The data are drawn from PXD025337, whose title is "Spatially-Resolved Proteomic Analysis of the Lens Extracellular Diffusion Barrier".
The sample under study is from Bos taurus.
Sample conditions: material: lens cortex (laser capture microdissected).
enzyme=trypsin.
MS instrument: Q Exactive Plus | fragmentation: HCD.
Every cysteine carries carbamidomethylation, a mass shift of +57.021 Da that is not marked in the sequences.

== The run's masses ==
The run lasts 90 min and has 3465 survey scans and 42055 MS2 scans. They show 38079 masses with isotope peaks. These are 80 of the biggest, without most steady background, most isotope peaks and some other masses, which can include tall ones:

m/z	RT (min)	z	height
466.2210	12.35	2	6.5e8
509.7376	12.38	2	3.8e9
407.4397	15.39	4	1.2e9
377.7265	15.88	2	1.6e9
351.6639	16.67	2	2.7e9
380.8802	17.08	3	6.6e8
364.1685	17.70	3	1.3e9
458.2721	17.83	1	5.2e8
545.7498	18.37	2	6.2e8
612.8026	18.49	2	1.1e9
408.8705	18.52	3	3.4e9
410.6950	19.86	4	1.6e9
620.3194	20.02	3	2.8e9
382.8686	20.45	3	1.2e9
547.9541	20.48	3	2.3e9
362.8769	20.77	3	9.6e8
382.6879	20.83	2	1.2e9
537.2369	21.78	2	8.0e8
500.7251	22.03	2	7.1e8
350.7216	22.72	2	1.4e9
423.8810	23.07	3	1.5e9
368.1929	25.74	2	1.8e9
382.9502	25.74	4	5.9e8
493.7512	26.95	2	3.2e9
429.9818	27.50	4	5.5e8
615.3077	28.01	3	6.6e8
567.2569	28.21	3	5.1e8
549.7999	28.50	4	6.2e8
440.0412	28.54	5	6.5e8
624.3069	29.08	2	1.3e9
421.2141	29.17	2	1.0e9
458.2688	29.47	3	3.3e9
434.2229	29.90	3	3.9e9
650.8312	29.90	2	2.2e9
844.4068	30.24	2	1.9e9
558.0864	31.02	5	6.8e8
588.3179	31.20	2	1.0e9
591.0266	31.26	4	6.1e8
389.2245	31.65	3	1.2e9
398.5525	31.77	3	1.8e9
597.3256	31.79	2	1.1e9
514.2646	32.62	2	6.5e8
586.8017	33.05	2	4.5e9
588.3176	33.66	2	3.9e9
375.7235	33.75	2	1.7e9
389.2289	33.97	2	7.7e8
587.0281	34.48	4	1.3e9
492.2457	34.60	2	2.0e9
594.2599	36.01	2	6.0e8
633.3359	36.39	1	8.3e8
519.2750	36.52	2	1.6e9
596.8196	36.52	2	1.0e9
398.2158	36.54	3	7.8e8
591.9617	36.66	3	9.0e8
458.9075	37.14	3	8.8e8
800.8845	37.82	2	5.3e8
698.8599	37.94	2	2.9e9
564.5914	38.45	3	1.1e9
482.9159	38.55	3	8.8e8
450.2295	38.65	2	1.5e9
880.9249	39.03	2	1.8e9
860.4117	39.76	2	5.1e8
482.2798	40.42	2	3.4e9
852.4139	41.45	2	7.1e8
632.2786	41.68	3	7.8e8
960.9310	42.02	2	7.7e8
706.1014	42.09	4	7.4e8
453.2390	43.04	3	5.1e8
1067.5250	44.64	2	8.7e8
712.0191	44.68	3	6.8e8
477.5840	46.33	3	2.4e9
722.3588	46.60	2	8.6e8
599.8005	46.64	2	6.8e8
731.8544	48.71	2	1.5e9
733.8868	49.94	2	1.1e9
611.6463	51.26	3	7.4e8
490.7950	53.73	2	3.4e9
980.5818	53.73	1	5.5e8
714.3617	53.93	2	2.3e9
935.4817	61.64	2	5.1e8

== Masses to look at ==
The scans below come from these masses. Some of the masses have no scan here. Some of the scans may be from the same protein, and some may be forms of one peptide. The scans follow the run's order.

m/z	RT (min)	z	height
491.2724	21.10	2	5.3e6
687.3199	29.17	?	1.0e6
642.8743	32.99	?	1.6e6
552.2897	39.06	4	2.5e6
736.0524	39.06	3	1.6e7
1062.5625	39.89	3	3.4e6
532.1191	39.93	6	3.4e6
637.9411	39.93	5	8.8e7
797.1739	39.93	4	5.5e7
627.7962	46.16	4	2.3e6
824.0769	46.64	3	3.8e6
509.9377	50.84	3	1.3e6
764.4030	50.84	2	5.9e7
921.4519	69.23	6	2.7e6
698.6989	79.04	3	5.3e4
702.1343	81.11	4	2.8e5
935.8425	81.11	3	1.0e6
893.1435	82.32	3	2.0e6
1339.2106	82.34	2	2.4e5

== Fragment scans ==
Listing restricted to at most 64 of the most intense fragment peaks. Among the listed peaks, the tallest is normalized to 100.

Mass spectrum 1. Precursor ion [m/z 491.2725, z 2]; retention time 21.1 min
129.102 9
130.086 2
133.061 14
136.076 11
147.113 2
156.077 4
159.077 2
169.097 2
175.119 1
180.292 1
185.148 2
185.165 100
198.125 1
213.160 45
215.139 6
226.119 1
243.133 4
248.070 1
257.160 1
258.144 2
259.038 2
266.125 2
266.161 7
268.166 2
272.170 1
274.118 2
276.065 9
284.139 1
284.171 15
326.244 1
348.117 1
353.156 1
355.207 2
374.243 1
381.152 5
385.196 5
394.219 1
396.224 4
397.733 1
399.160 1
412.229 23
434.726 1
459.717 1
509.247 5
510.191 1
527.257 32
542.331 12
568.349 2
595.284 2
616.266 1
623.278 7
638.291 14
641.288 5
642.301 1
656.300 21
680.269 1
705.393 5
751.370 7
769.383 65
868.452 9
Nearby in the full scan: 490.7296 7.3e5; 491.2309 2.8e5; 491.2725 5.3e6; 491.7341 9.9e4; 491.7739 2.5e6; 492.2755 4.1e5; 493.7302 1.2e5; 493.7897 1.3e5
Suggested sequence: IVLEN[Deamidated]GAHK
Confidence in the match: confident
Source protein: Zeta-crystallin (CRYZ, O97764)
Ion assignments: {"147.113": "y1", "284.171": "y2", "355.207": "y3", "412.229": "y4", "527.257": "y5", "656.300": "y6", "769.383": "y7", "385.196": "y7^2+", "868.452": "y8", "434.726": "y8^2+", "213.160": "b2", "326.244": "b3", "129.102": "y1-H2O", "130.086": "y1-NH3", "266.161": "y2-H2O", "394.219": "y4-H2O", "638.291": "y6-H2O", "751.370": "y7-H2O", "185.165": "a2", "215.139": "LE-CO internal", "243.133": "LE internal", "266.125": "GAH internal", "381.152": "N[Deamidated]GAH internal"}

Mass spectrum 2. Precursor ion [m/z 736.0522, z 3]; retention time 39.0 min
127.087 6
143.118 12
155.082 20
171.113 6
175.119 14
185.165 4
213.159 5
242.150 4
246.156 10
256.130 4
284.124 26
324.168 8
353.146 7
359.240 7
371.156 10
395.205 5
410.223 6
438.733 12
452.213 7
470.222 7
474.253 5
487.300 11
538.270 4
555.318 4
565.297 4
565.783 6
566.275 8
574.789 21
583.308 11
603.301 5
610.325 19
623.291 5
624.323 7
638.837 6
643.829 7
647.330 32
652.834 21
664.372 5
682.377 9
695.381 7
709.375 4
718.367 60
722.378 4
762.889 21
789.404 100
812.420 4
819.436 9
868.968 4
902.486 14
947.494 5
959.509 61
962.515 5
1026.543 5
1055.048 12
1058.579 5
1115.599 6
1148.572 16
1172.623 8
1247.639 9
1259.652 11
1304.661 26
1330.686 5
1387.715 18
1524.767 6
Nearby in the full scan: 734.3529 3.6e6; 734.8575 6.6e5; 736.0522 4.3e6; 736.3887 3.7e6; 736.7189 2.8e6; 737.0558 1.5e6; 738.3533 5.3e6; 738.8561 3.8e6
Suggested sequence: PGESVLVHGASGGVGIAACQIAR
Confidence in the match: confident
Source protein: Zeta-crystallin (CRYZ, O97764)
Ion assignments: {"175.119": "y1", "246.156": "y2", "359.240": "y3", "487.300": "y4", "647.330": "y5", "324.168": "y5^2+", "718.367": "y6", "789.404": "y7", "395.205": "y7^2+", "902.486": "y8", "959.509": "y9", "1058.579": "y10", "1115.599": "y11", "1172.623": "y12", "1259.652": "y13", "1330.686": "y14", "1387.715": "y15", "1524.767": "y16", "762.889": "y16^2+", "812.420": "y17^2+", "868.968": "y18^2+", "1026.543": "y21^2+", "1055.048": "y22^2+", "155.082": "b2", "284.124": "b3", "371.156": "b4", "470.222": "b5", "583.308": "b6", "682.377": "b7", "819.436": "b8", "410.223": "b8^2+", "438.733": "b9^2+", "947.494": "b10", "474.253": "b10^2+", "1148.572": "b13", "574.789": "b13^2+", "1247.639": "b14", "624.323": "b14^2+", "1304.661": "b15", "652.834": "b15^2+", "709.375": "b16^2+", "353.146": "b4-H2O", "452.213": "b5-H2O", "565.297": "b6-H2O", "664.372": "b7-H2O", "565.783": "b13-H2O^2+", "643.829": "b15-H2O^2+", "127.087": "a2", "256.130": "a3", "555.318": "a6", "143.118": "GI-CO internal", "171.113": "GI internal", "185.165": "VL-CO internal", "213.159": "VL internal", "242.150": "QI internal"}

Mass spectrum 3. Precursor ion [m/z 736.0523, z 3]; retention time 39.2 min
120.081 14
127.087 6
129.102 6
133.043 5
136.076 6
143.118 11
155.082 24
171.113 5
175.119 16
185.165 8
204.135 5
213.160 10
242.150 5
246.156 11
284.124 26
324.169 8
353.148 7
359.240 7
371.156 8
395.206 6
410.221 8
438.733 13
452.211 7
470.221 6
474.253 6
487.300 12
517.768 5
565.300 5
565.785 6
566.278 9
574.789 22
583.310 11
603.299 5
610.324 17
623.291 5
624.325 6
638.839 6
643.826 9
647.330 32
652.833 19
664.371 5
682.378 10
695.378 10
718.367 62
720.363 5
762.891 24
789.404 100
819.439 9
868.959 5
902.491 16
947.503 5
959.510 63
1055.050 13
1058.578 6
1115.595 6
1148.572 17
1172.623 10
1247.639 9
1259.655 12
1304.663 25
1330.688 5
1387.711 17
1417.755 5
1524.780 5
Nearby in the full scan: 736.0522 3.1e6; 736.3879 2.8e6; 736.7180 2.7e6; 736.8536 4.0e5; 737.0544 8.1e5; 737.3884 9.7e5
Same precursor as scan 2 and at about the same time. The peaks in common include that scan's y12, y13, y14, y15, y16, y16^2+, y18^2+ and y22^2+.
Suggested sequence: PGESVLVHGASGGVGIAACQIAR
Confidence in the match: confident
Source protein: Zeta-crystallin (CRYZ, O97764)
Ion assignments: {"175.119": "y1", "246.156": "y2", "359.240": "y3", "487.300": "y4", "647.330": "y5", "324.169": "y5^2+", "718.367": "y6", "789.404": "y7", "395.206": "y7^2+", "902.491": "y8", "959.510": "y9", "1058.578": "y10", "1115.595": "y11", "1172.623": "y12", "1259.655": "y13", "1330.688": "y14", "1387.711": "y15", "1524.780": "y16", "762.891": "y16^2+", "868.959": "y18^2+", "1055.050": "y22^2+", "155.082": "b2", "284.124": "b3", "371.156": "b4", "470.221": "b5", "583.310": "b6", "682.378": "b7", "819.439": "b8", "410.221": "b8^2+", "438.733": "b9^2+", "947.503": "b10", "474.253": "b10^2+", "517.768": "b11^2+", "1148.572": "b13", "574.789": "b13^2+", "1247.639": "b14", "624.325": "b14^2+", "1304.663": "b15", "652.833": "b15^2+", "1417.755": "b16", "353.148": "b4-H2O", "452.211": "b5-H2O", "565.300": "b6-H2O", "664.371": "b7-H2O", "565.785": "b13-H2O^2+", "643.826": "b15-H2O^2+", "127.087": "a2", "143.118": "GI-CO internal", "171.113": "GI internal", "185.165": "VL-CO internal", "213.160": "VL internal", "242.150": "QI internal", "133.043": "imm(C(cam))"}

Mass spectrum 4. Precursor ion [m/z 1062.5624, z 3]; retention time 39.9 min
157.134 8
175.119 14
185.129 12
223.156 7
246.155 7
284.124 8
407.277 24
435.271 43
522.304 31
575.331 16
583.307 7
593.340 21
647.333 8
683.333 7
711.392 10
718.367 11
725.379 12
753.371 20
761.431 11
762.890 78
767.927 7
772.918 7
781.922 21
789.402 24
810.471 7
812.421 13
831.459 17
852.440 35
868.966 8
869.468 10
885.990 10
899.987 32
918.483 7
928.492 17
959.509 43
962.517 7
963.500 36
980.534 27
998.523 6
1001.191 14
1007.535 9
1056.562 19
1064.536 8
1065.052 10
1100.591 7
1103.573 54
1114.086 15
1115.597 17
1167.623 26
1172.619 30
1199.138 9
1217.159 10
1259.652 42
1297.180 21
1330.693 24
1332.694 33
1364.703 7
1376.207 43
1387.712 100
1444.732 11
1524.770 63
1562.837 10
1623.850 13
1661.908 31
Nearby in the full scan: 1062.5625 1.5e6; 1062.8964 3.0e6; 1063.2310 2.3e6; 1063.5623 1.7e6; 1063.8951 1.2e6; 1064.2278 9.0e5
Compared with scan 3, this peptide measures about 979.53 Da heavier. The peaks in common include that scan's y11, y12, y13, y14, y15, y16, y16^2+ and y18^2+. Shifted by that mass, divided by the ion's charge: scan 3's b6 to 1562.837 (b15 here), b7 to 1661.908 (b16 here), b8^2+ to 899.987 (b17^2+ here), b9^2+ to 928.492 (b18^2+ here), b11^2+ to 1007.535 (b20^2+ here).
Suggested sequence: ALLHSACVKPGESVLVHGASGGVGIAACQIAR
Confidence in the match: confident
Source protein: Zeta-crystallin (CRYZ, O97764)
Ion assignments: {"175.119": "y1", "246.155": "y2", "647.333": "y5", "718.367": "y6", "789.402": "y7", "959.509": "y9", "1115.597": "y11", "1172.619": "y12", "1259.652": "y13", "1330.693": "y14", "1387.712": "y15", "1524.770": "y16", "762.890": "y16^2+", "1623.850": "y17", "812.421": "y17^2+", "868.966": "y18^2+", "1103.573": "y23^2+", "1167.623": "y24^2+", "1217.159": "y25^2+", "1297.180": "y26^2+", "1332.694": "y27^2+", "1376.207": "y28^2+", "1444.732": "y29^2+", "1001.191": "y30^3+", "185.129": "b2", "435.271": "b4", "522.304": "b5", "593.340": "b6", "753.371": "b7", "852.440": "b8", "980.534": "b9", "725.379": "b14^2+", "1562.837": "b15", "781.922": "b15^2+", "1661.908": "b16", "831.459": "b16^2+", "899.987": "b17^2+", "928.492": "b18^2+", "1007.535": "b20^2+", "1114.086": "b23^2+", "1199.138": "b25^2+", "575.331": "b6-H2O", "962.517": "b9-H2O", "963.500": "b9-NH3", "772.918": "b15-H2O^2+", "998.523": "b20-H2O^2+", "157.134": "a2", "407.277": "a4", "1056.562": "p-H2O^3+", "284.124": "PGE internal", "583.307": "PGESVL internal", "869.468": "y18^2+ isotope"}

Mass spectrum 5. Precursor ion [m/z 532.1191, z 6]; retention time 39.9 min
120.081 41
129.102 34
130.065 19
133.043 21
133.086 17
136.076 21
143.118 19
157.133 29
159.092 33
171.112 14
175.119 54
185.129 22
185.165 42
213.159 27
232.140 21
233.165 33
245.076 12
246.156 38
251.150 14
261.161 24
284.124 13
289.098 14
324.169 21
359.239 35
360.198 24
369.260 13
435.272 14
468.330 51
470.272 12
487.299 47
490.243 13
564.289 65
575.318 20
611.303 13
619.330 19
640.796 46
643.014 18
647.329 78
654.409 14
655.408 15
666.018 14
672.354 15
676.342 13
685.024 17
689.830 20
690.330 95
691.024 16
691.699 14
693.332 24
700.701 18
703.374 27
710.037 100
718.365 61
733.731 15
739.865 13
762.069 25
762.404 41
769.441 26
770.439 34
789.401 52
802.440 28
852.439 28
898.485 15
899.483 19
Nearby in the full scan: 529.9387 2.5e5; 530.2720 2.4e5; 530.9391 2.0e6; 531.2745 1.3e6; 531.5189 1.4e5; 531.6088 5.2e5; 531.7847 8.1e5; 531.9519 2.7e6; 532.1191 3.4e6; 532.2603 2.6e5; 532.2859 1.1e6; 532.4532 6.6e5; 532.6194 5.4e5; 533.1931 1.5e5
Suggested sequence: ALLHSACVKPGESVLVHGASGGVGIAACQIAR via the M+2 peak
Confidence in the match: fairly confident
Source protein: Zeta-crystallin (CRYZ, O97764)
Ion assignments: {"175.119": "y1", "246.156": "y2", "359.239": "y3", "487.299": "y4", "647.329": "y5", "324.169": "y5^2+", "718.365": "y6", "789.401": "y7", "185.129": "b2", "435.272": "b4", "852.439": "b8", "619.330": "b18^3+", "643.014": "b19^3+", "691.024": "b21^3+", "710.037": "b22^3+", "762.069": "b24^3+", "470.272": "y4-NH3", "157.133": "a2", "284.124": "PGE internal", "133.043": "imm(C(cam))", "762.404": "b24^3+ isotope"}

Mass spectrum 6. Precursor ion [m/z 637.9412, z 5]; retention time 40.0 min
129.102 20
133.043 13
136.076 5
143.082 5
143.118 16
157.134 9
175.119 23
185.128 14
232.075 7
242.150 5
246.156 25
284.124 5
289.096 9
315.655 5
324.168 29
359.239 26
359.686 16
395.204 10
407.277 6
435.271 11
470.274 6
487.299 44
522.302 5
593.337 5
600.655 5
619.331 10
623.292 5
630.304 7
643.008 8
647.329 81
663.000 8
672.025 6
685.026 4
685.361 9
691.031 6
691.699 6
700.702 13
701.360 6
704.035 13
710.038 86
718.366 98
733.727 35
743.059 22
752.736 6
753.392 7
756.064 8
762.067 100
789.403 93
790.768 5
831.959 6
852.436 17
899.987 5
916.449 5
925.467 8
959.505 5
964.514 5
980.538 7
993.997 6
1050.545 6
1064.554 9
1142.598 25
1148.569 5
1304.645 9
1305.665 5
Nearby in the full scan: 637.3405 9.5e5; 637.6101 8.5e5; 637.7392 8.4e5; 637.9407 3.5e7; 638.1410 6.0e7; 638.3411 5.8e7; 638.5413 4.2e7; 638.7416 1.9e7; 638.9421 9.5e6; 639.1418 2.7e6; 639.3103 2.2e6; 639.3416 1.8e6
Same neutral mass as scan 4, in a different charge state and at about the same time. Recurring here: that scan's b9, b17^2+, y1, y2, y5, y6, y7 and y9.
Suggested sequence: ALLHSACVKPGESVLVHGASGGVGIAACQIAR
Confidence in the match: confident
Source protein: Zeta-crystallin (CRYZ, O97764)
Ion assignments: {"175.119": "y1", "246.156": "y2", "359.239": "y3", "487.299": "y4", "647.329": "y5", "324.168": "y5^2+", "718.366": "y6", "359.686": "y6^2+", "789.403": "y7", "395.204": "y7^2+", "959.505": "y9", "185.128": "b2", "435.271": "b4", "522.302": "b5", "593.337": "b6", "852.436": "b8", "980.538": "b9", "899.987": "b17^2+", "619.331": "b18^3+", "643.008": "b19^3+", "672.025": "b20^3+", "691.031": "b21^3+", "1064.554": "b22^2+", "710.038": "b22^3+", "743.059": "b23^3+", "1142.598": "b24^2+", "762.067": "b24^3+", "470.274": "y4-NH3", "630.304": "y5-NH3", "315.655": "y5-NH3^2+", "157.134": "a2", "407.277": "a4", "143.082": "AA internal", "232.075": "AC internal", "242.150": "QI internal", "284.124": "PGE internal", "289.096": "CQ internal", "133.043": "imm(C(cam))"}

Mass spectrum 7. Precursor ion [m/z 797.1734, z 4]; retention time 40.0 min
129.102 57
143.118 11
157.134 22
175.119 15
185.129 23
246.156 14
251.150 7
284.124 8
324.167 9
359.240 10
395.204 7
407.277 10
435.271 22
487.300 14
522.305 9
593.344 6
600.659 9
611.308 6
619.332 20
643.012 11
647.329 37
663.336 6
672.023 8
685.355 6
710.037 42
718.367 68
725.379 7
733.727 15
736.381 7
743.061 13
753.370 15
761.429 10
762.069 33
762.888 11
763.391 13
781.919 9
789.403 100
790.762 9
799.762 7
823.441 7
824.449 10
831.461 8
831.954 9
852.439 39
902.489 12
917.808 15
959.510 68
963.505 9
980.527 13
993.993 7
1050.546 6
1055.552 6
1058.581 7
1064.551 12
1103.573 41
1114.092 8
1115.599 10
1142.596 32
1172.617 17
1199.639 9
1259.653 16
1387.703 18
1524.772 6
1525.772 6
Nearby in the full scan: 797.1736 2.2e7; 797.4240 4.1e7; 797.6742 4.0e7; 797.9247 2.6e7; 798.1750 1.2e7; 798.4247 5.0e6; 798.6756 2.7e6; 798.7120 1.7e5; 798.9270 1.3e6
The same neutral mass as scan 4, at another charge and at about the same time. Shared peaks include scan 4's y9, y11, y12, y13, y15, y16, y16^2+ and y23^2+.
Suggested sequence: ALLHSACVKPGESVLVHGASGGVGIAACQIAR
Confidence in the match: confident
Source protein: Zeta-crystallin (CRYZ, O97764)
Ion assignments: {"175.119": "y1", "246.156": "y2", "359.240": "y3", "487.300": "y4", "647.329": "y5", "324.167": "y5^2+", "718.367": "y6", "789.403": "y7", "395.204": "y7^2+", "902.489": "y8", "959.510": "y9", "1058.581": "y10", "1115.599": "y11", "1172.617": "y12", "1259.653": "y13", "1387.703": "y15", "1524.772": "y16", "762.888": "y16^2+", "1103.573": "y23^2+", "917.808": "y28^3+", "185.129": "b2", "435.271": "b4", "522.305": "b5", "593.344": "b6", "753.370": "b7", "852.439": "b8", "980.527": "b9", "725.379": "b14^2+", "781.919": "b15^2+", "831.461": "b16^2+", "619.332": "b18^3+", "643.012": "b19^3+", "672.023": "b20^3+", "1064.551": "b22^2+", "710.037": "b22^3+", "1114.092": "b23^2+", "743.061": "b23^3+", "1142.596": "b24^2+", "762.069": "b24^3+", "799.762": "b25^3+", "823.441": "b26^3+", "685.355": "y15-H2O^2+", "1055.552": "b22-H2O^2+", "157.134": "a2", "407.277": "a4", "824.449": "a8", "251.150": "LH internal", "284.124": "PGE internal", "763.391": "y16^2+ isotope", "1525.772": "y16 isotope"}

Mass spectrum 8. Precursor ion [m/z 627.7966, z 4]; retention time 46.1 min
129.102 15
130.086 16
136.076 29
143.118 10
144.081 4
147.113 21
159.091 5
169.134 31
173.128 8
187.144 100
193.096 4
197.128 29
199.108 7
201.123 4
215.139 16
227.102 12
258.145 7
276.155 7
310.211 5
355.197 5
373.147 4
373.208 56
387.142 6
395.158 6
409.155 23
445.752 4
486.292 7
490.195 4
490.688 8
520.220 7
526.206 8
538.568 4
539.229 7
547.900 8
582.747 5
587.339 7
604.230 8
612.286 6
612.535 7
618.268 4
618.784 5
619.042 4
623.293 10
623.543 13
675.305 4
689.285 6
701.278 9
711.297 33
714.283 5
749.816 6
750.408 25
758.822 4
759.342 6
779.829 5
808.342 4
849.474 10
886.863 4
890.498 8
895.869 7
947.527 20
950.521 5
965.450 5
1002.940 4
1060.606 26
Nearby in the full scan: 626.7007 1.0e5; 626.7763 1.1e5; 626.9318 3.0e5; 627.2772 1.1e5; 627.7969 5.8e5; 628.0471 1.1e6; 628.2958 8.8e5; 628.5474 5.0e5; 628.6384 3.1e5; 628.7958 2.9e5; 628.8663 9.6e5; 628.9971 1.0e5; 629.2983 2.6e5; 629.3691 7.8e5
Suggested sequence: TISGGYAEYALAADHTVYTLPEK and a calcium ion in place of two protons (+37.947 Da), position not fixed by the fragments
Confidence in the match: tentative
Source protein: Zeta-crystallin (CRYZ, O97764), if the peptide is right
Ion assignments: {"147.113": "y1", "276.155": "y2", "373.208": "y3", "486.292": "y4", "587.339": "y5", "750.408": "y6", "849.474": "y7", "950.521": "y8", "965.450": "y17^2+", "215.139": "b2", "779.829": "b15^2+", "129.102": "y1-H2O", "130.086": "y1-NH3", "258.145": "y2-H2O", "355.197": "y3-H2O", "197.128": "b2-H2O", "1002.940": "b19-H2O^2+", "187.144": "a2", "623.293": "p-H2O^4+", "623.543": "p-NH3^4+", "173.128": "IS-CO internal", "199.108": "PE-CO internal", "201.123": "IS internal", "227.102": "PE internal", "136.076": "imm(Y)"}

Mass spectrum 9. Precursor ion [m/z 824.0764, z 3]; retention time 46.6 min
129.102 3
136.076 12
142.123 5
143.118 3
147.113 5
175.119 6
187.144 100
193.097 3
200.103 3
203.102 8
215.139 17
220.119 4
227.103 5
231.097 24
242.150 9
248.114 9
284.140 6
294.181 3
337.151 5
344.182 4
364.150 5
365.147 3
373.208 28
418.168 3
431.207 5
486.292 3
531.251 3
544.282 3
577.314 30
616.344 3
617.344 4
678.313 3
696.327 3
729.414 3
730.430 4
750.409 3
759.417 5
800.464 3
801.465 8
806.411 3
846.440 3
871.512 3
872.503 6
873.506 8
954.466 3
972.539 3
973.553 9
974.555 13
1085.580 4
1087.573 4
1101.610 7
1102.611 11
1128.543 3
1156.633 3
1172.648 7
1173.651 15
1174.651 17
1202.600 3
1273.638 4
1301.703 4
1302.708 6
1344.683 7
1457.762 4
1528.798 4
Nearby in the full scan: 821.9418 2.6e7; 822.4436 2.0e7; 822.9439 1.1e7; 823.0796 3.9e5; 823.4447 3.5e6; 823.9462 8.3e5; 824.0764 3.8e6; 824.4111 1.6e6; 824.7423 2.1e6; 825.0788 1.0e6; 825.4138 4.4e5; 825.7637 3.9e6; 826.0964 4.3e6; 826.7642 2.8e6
Suggested sequence: TISGGYAEYALAADHTVYTLPEK
Confidence in the match: confident
Source protein: Zeta-crystallin (CRYZ, O97764)
Ion assignments: {"147.113": "y1", "373.208": "y3", "486.292": "y4", "750.409": "y6", "1087.573": "y9", "1202.600": "y10", "1273.638": "y11", "1344.683": "y12", "1457.762": "y13", "1528.798": "y14", "846.440": "y15^2+", "1128.543": "y21^2+", "215.139": "b2", "129.102": "y1-H2O", "187.144": "a2", "227.103": "PE internal", "364.150": "YAE internal", "365.147": "SGGY internal", "136.076": "imm(Y)"}

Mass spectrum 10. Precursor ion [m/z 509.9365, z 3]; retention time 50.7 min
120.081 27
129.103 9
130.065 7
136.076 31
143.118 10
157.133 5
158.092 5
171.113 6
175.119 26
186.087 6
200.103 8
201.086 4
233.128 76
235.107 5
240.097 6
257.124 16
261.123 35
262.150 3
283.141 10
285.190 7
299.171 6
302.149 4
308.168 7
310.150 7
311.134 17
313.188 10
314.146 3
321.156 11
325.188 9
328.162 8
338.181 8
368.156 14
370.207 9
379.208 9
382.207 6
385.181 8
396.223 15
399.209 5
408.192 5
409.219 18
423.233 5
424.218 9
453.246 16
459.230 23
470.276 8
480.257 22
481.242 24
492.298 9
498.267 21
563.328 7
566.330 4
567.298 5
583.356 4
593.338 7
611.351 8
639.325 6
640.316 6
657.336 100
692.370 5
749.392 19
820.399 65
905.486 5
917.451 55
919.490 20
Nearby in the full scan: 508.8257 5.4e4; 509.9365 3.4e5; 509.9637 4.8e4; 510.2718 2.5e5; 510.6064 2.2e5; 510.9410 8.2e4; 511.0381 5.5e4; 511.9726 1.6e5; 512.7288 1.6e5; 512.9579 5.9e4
Suggested sequence: QGAAIGIPYFTAYR
Confidence in the match: confident
Source protein: Zeta-crystallin (CRYZ, O97764)
Ion assignments: {"175.119": "y1", "338.181": "y2", "409.219": "y3", "657.336": "y5", "820.399": "y6", "917.451": "y7", "459.230": "y7^2+", "186.087": "b2", "257.124": "b3", "328.162": "b4", "498.267": "b6", "611.351": "b7", "321.156": "y2-NH3", "639.325": "y5-H2O", "240.097": "b3-NH3", "310.150": "b4-H2O", "311.134": "b4-NH3", "423.233": "b5-H2O", "424.218": "b5-NH3", "480.257": "b6-H2O", "481.242": "b6-NH3", "593.338": "b7-H2O", "158.092": "a2", "470.276": "a6", "583.356": "a7", "143.118": "IG-CO internal", "171.113": "IG internal", "200.103": "GAA internal", "233.128": "PY-CO internal", "235.107": "AY internal", "261.123": "PY internal", "313.188": "GAAI internal", "408.192": "PYF internal", "120.081": "imm(F)", "136.076": "imm(Y)"}

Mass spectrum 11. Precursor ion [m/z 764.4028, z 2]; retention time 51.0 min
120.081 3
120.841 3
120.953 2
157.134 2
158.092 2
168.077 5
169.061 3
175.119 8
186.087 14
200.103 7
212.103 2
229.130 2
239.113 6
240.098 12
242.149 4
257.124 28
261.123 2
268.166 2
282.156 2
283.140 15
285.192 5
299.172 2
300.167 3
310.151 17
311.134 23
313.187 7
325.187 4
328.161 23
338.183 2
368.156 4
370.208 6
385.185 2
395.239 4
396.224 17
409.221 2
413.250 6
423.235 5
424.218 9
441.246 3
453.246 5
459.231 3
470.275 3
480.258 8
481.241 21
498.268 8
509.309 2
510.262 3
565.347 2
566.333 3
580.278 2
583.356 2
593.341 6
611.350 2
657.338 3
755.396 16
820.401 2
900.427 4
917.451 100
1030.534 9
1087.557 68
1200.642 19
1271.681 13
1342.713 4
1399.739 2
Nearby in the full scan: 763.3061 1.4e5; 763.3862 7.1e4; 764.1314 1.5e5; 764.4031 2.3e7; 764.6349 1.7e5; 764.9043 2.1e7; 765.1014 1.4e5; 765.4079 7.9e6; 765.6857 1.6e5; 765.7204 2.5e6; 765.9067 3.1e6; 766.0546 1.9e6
The same neutral mass as scan 10, in a different charge state and at about the same time. Shared peaks include scan 10's b7, y1, y2, y3, y5, y6, y7 and y7^2+.
Suggested sequence: QGAAIGIPYFTAYR
Confidence in the match: confident
Source protein: Zeta-crystallin (CRYZ, O97764)
Ion assignments: {"175.119": "y1", "338.183": "y2", "409.221": "y3", "510.262": "y4", "657.338": "y5", "820.401": "y6", "917.451": "y7", "459.231": "y7^2+", "1030.534": "y8", "1087.557": "y9", "1200.642": "y10", "1271.681": "y11", "1342.713": "y12", "1399.739": "y13", "186.087": "b2", "257.124": "b3", "328.161": "b4", "441.246": "b5", "498.268": "b6", "611.350": "b7", "900.427": "y7-NH3", "168.077": "b2-H2O", "169.061": "b2-NH3", "239.113": "b3-H2O", "240.098": "b3-NH3", "310.151": "b4-H2O", "311.134": "b4-NH3", "423.235": "b5-H2O", "424.218": "b5-NH3", "480.258": "b6-H2O", "481.241": "b6-NH3", "593.341": "b7-H2O", "158.092": "a2", "229.130": "a3", "300.167": "a4", "413.250": "a5", "470.275": "a6", "583.356": "a7", "755.396": "p-H2O^2+", "200.103": "GAA internal", "242.149": "AIG internal", "261.123": "PY internal", "268.166": "GIP internal", "313.187": "GAAI internal", "580.278": "PYFTA internal", "120.081": "imm(F)"}

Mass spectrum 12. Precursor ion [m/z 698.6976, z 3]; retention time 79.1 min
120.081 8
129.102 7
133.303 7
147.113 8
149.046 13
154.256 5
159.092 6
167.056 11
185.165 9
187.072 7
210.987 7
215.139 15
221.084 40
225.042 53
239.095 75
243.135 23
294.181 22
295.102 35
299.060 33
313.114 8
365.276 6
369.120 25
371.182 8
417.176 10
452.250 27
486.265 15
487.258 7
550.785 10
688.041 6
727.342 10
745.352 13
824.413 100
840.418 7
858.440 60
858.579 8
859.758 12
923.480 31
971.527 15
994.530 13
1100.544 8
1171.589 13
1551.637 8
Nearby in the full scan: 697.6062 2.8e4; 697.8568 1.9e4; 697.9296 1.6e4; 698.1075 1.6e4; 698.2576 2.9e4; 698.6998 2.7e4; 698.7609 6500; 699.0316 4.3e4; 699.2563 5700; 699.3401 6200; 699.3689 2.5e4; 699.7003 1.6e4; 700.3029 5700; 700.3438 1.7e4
Suggested sequence: TPGFDVAGIIEAVGESVSAFK
Confidence in the match: fairly confident
Source protein: Zeta-crystallin (CRYZ, O97764)
Ion assignments: {"147.113": "y1", "294.181": "y2", "452.250": "y4", "824.413": "y8", "923.480": "y9", "994.530": "y10", "745.352": "b8", "858.440": "b9", "971.527": "b10", "1171.589": "b12", "129.102": "y1-H2O", "727.342": "b8-H2O", "840.418": "b9-H2O", "187.072": "GE internal", "215.139": "IE-CO internal", "243.135": "IE internal", "417.176": "PGFD internal", "120.081": "imm(F)"}

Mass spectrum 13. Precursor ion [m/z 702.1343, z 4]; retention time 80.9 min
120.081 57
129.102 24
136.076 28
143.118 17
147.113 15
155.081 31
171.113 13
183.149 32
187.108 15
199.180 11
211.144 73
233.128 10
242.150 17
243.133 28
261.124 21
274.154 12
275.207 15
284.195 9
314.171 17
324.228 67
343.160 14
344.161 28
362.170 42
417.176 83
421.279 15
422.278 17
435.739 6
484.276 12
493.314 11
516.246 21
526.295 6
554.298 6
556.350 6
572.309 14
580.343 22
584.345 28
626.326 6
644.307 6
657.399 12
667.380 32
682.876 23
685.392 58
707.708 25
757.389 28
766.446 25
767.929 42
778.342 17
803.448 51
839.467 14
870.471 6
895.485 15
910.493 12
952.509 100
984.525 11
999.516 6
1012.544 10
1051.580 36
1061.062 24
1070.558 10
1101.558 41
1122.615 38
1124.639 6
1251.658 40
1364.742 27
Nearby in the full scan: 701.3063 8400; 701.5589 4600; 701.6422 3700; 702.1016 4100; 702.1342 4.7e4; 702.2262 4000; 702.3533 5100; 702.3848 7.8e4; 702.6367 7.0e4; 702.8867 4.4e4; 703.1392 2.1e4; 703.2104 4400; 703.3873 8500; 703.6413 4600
Suggested sequence: PLLPYTPGFDVAGIIEAVGESVSAFKK
Confidence in the match: confident
Source protein: Zeta-crystallin (CRYZ, O97764)
Ion assignments: {"147.113": "y1", "275.207": "y2", "422.278": "y3", "493.314": "y4", "580.343": "y5", "766.446": "y7", "895.485": "y8", "952.509": "y9", "1051.580": "y10", "526.295": "y10^2+", "1122.615": "y11", "1251.658": "y12", "626.326": "y12^2+", "1364.742": "y13", "682.876": "y13^2+", "767.929": "y15^2+", "803.448": "y16^2+", "910.493": "y18^2+", "1012.544": "y20^2+", "1061.062": "y21^2+", "707.708": "y21^3+", "211.144": "b2", "324.228": "b3", "421.279": "b4", "584.345": "b5", "685.392": "b6", "839.467": "b8", "1101.558": "b10", "129.102": "y1-H2O", "667.380": "b6-H2O", "183.149": "a2", "556.350": "a5", "657.399": "a6", "143.118": "VA-CO internal", "155.081": "PG internal", "171.113": "VA internal", "187.108": "SV internal", "233.128": "PY-CO internal", "242.150": "AGI internal", "243.133": "IE internal", "261.124": "PY internal", "284.195": "GII internal", "314.171": "IEA internal", "343.160": "DVAG internal", "344.161": "PYT-H2O internal", "362.170": "PYT internal", "417.176": "PGFD internal", "516.246": "PYTPG internal", "120.081": "imm(F)", "136.076": "imm(Y)"}

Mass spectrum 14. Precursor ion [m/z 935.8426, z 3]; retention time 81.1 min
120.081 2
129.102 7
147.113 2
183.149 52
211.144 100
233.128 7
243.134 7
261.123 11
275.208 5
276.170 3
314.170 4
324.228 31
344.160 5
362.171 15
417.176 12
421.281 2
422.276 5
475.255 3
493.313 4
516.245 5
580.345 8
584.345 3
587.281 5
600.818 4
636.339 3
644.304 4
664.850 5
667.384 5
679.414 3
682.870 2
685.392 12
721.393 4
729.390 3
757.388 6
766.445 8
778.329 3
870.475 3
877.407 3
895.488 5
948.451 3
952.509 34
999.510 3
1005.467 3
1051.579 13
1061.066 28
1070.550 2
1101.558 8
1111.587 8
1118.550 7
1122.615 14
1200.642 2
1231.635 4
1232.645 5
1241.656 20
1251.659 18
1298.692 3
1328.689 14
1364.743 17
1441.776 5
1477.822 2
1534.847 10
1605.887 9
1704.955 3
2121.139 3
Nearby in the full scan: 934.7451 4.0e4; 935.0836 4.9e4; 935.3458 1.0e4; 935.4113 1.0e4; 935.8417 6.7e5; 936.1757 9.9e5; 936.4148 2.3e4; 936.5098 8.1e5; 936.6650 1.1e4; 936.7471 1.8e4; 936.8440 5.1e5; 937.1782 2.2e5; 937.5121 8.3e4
Same neutral mass as scan 13, in a different charge state and at about the same time. Recurring here: that scan's y8, y9, y10, y11, y12, y13, y13^2+ and y21^2+.
Suggested sequence: PLLPYTPGFDVAGIIEAVGESVSAFKK
Confidence in the match: confident
Source protein: Zeta-crystallin (CRYZ, O97764)
Ion assignments: {"147.113": "y1", "275.208": "y2", "422.276": "y3", "493.313": "y4", "580.345": "y5", "679.414": "y6", "766.445": "y7", "895.488": "y8", "952.509": "y9", "1051.579": "y10", "1122.615": "y11", "1251.659": "y12", "1364.743": "y13", "682.870": "y13^2+", "1477.822": "y14", "1534.847": "y15", "1605.887": "y16", "1704.955": "y17", "2121.139": "y21", "1061.066": "y21^2+", "1111.587": "y22^2+", "1241.656": "y24^2+", "211.144": "b2", "324.228": "b3", "421.281": "b4", "584.345": "b5", "685.392": "b6", "1101.558": "b10", "1328.689": "b13", "1441.776": "b14", "129.102": "y1-H2O", "1232.645": "y24-H2O^2+", "667.384": "b6-H2O", "183.149": "a2", "233.128": "PY-CO internal", "243.134": "IE internal", "261.123": "PY internal", "276.170": "FK internal", "314.170": "IEA internal", "344.160": "PYT-H2O internal", "362.171": "PYT internal", "417.176": "PGFD internal", "475.255": "LPYT internal", "516.245": "PYTPG internal", "587.281": "PGFDVA internal", "120.081": "imm(F)"}

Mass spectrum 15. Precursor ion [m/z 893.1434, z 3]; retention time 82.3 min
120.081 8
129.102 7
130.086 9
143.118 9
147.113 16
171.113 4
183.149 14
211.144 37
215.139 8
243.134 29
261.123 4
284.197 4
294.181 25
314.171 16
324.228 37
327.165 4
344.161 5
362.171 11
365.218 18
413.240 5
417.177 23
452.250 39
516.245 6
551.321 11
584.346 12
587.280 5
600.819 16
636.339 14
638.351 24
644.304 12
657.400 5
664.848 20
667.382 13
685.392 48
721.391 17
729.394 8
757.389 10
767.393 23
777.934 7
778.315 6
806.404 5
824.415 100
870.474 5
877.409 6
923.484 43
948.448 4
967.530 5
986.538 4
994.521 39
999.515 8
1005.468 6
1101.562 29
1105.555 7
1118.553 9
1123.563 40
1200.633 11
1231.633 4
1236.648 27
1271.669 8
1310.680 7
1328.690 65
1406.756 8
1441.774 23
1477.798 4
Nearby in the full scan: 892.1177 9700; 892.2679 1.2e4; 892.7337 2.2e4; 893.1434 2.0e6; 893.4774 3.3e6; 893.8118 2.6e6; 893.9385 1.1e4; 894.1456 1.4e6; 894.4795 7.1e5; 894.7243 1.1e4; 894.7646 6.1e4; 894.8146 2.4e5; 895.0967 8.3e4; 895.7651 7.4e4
Against scan 14, this peptide measures about 128.10 Da lighter. Shared peaks include scan 14's b2, b3, b5, b6, b10, b13, b14 and y1. Moved by the same mass: scan 14's y3 to 294.181 (y2 here), y4 to 365.218 (y3 here), y5 to 452.250 (y4 here), y6 to 551.321 (y5 here), y7 to 638.351 (y6 here).
Suggested sequence: PLLPYTPGFDVAGIIEAVGESVSAFK
Confidence in the match: confident
Source protein: Zeta-crystallin (CRYZ, O97764)
Ion assignments: {"147.113": "y1", "294.181": "y2", "365.218": "y3", "452.250": "y4", "551.321": "y5", "638.351": "y6", "767.393": "y7", "824.415": "y8", "923.484": "y9", "994.521": "y10", "1123.563": "y11", "1236.648": "y12", "1406.756": "y14", "1477.798": "y15", "211.144": "b2", "324.228": "b3", "584.346": "b5", "685.392": "b6", "986.538": "b9", "1101.562": "b10", "1200.633": "b11", "1271.669": "b12", "1328.690": "b13", "1441.774": "b14", "129.102": "y1-H2O", "130.086": "y1-NH3", "806.404": "y8-H2O", "1105.555": "y11-H2O", "667.382": "b6-H2O", "1310.680": "b13-H2O", "183.149": "a2", "657.400": "a6", "143.118": "VA-CO internal", "171.113": "VA internal", "215.139": "IE-CO internal", "243.134": "IE internal", "261.123": "PY internal", "284.197": "GII internal", "314.171": "IEA internal", "344.161": "PYT-H2O internal", "362.171": "PYT internal", "413.240": "GIIE internal", "417.177": "PGFD internal", "516.245": "PYTPG internal", "587.280": "PGFDVA internal", "120.081": "imm(F)"}

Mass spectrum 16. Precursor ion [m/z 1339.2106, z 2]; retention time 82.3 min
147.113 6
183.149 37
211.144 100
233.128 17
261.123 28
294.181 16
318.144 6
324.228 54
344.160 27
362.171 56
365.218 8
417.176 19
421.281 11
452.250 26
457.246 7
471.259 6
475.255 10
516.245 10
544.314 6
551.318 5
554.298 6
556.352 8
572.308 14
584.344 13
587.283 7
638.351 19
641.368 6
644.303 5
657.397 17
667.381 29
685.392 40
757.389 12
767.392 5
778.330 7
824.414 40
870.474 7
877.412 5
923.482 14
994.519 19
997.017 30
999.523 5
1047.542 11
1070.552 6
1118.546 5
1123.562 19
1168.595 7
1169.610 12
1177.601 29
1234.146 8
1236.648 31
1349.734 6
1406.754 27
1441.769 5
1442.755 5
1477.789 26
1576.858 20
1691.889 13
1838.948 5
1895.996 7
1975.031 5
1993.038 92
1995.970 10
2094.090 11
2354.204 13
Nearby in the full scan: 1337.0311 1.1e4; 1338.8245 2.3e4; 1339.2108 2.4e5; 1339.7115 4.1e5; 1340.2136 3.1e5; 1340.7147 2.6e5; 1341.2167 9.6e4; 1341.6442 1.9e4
Same neutral mass as scan 15, in a different charge state and at about the same time. Shared peaks include that scan's y7, y8, y9, y10, y11, y12, y14 and y15.
Suggested sequence: PLLPYTPGFDVAGIIEAVGESVSAFK
Confidence in the match: confident
Source protein: Zeta-crystallin (CRYZ, O97764)
Ion assignments: {"147.113": "y1", "294.181": "y2", "365.218": "y3", "452.250": "y4", "551.318": "y5", "638.351": "y6", "767.392": "y7", "824.414": "y8", "923.482": "y9", "994.519": "y10", "1123.562": "y11", "1236.648": "y12", "1349.734": "y13", "1406.754": "y14", "1477.789": "y15", "1576.858": "y16", "1691.889": "y17", "1838.948": "y18", "1993.038": "y20", "997.017": "y20^2+", "2094.090": "y21", "1047.542": "y21^2+", "2354.204": "y23", "1177.601": "y23^2+", "1234.146": "y24^2+", "211.144": "b2", "324.228": "b3", "421.281": "b4", "584.344": "b5", "685.392": "b6", "1441.769": "b14", "1975.031": "y20-H2O", "1168.595": "y23-H2O^2+", "667.381": "b6-H2O", "183.149": "a2", "556.352": "a5", "657.397": "a6", "233.128": "PY-CO internal", "261.123": "PY internal", "344.160": "PYT-H2O internal", "362.171": "PYT internal", "417.176": "PGFD internal", "475.255": "LPYT internal", "516.245": "PYTPG internal", "587.283": "PGFDVA internal"}

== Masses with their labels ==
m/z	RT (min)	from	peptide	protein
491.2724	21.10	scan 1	IVLEN[Deamidated]GAHK	CRYZ
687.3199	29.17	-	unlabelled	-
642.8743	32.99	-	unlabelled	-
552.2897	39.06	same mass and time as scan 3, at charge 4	PGESVLVHGASGGVGIAACQIAR	CRYZ
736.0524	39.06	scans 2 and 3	PGESVLVHGASGGVGIAACQIAR	CRYZ
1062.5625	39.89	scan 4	ALLHSACVKPGESVLVHGASGGVGIAACQIAR	CRYZ
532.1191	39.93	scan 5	ALLHSACVKPGESVLVHGASGGVGIAACQIAR via the M+2 peak	CRYZ
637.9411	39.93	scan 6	ALLHSACVKPGESVLVHGASGGVGIAACQIAR	CRYZ
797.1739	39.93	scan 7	ALLHSACVKPGESVLVHGASGGVGIAACQIAR	CRYZ
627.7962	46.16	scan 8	TISGGYAEYALAADHTVYTLPEK with a calcium ion in place of two protons (+37.947 Da); the site is not settled (only a guess)	CRYZ, if the peptide is right
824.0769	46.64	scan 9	TISGGYAEYALAADHTVYTLPEK	CRYZ
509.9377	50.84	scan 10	QGAAIGIPYFTAYR	CRYZ
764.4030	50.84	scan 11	QGAAIGIPYFTAYR	CRYZ
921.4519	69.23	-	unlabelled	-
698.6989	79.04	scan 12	TPGFDVAGIIEAVGESVSAFK	CRYZ
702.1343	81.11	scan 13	PLLPYTPGFDVAGIIEAVGESVSAFKK	CRYZ
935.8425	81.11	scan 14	PLLPYTPGFDVAGIIEAVGESVSAFKK	CRYZ
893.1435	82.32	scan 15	PLLPYTPGFDVAGIIEAVGESVSAFK	CRYZ
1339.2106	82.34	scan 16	PLLPYTPGFDVAGIIEAVGESVSAFK	CRYZ

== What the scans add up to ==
- Scans 1, 2, 3, 4, 5, 6, 7, 9, 10, 11, 12, 13, 14, 15 and 16: 8 peptides of Zeta-crystallin (CRYZ, O97764). These scans cover residues 63-89, 98-120, 125-170 and 188-196 of its 330 residues. Scan 8 may belong here too.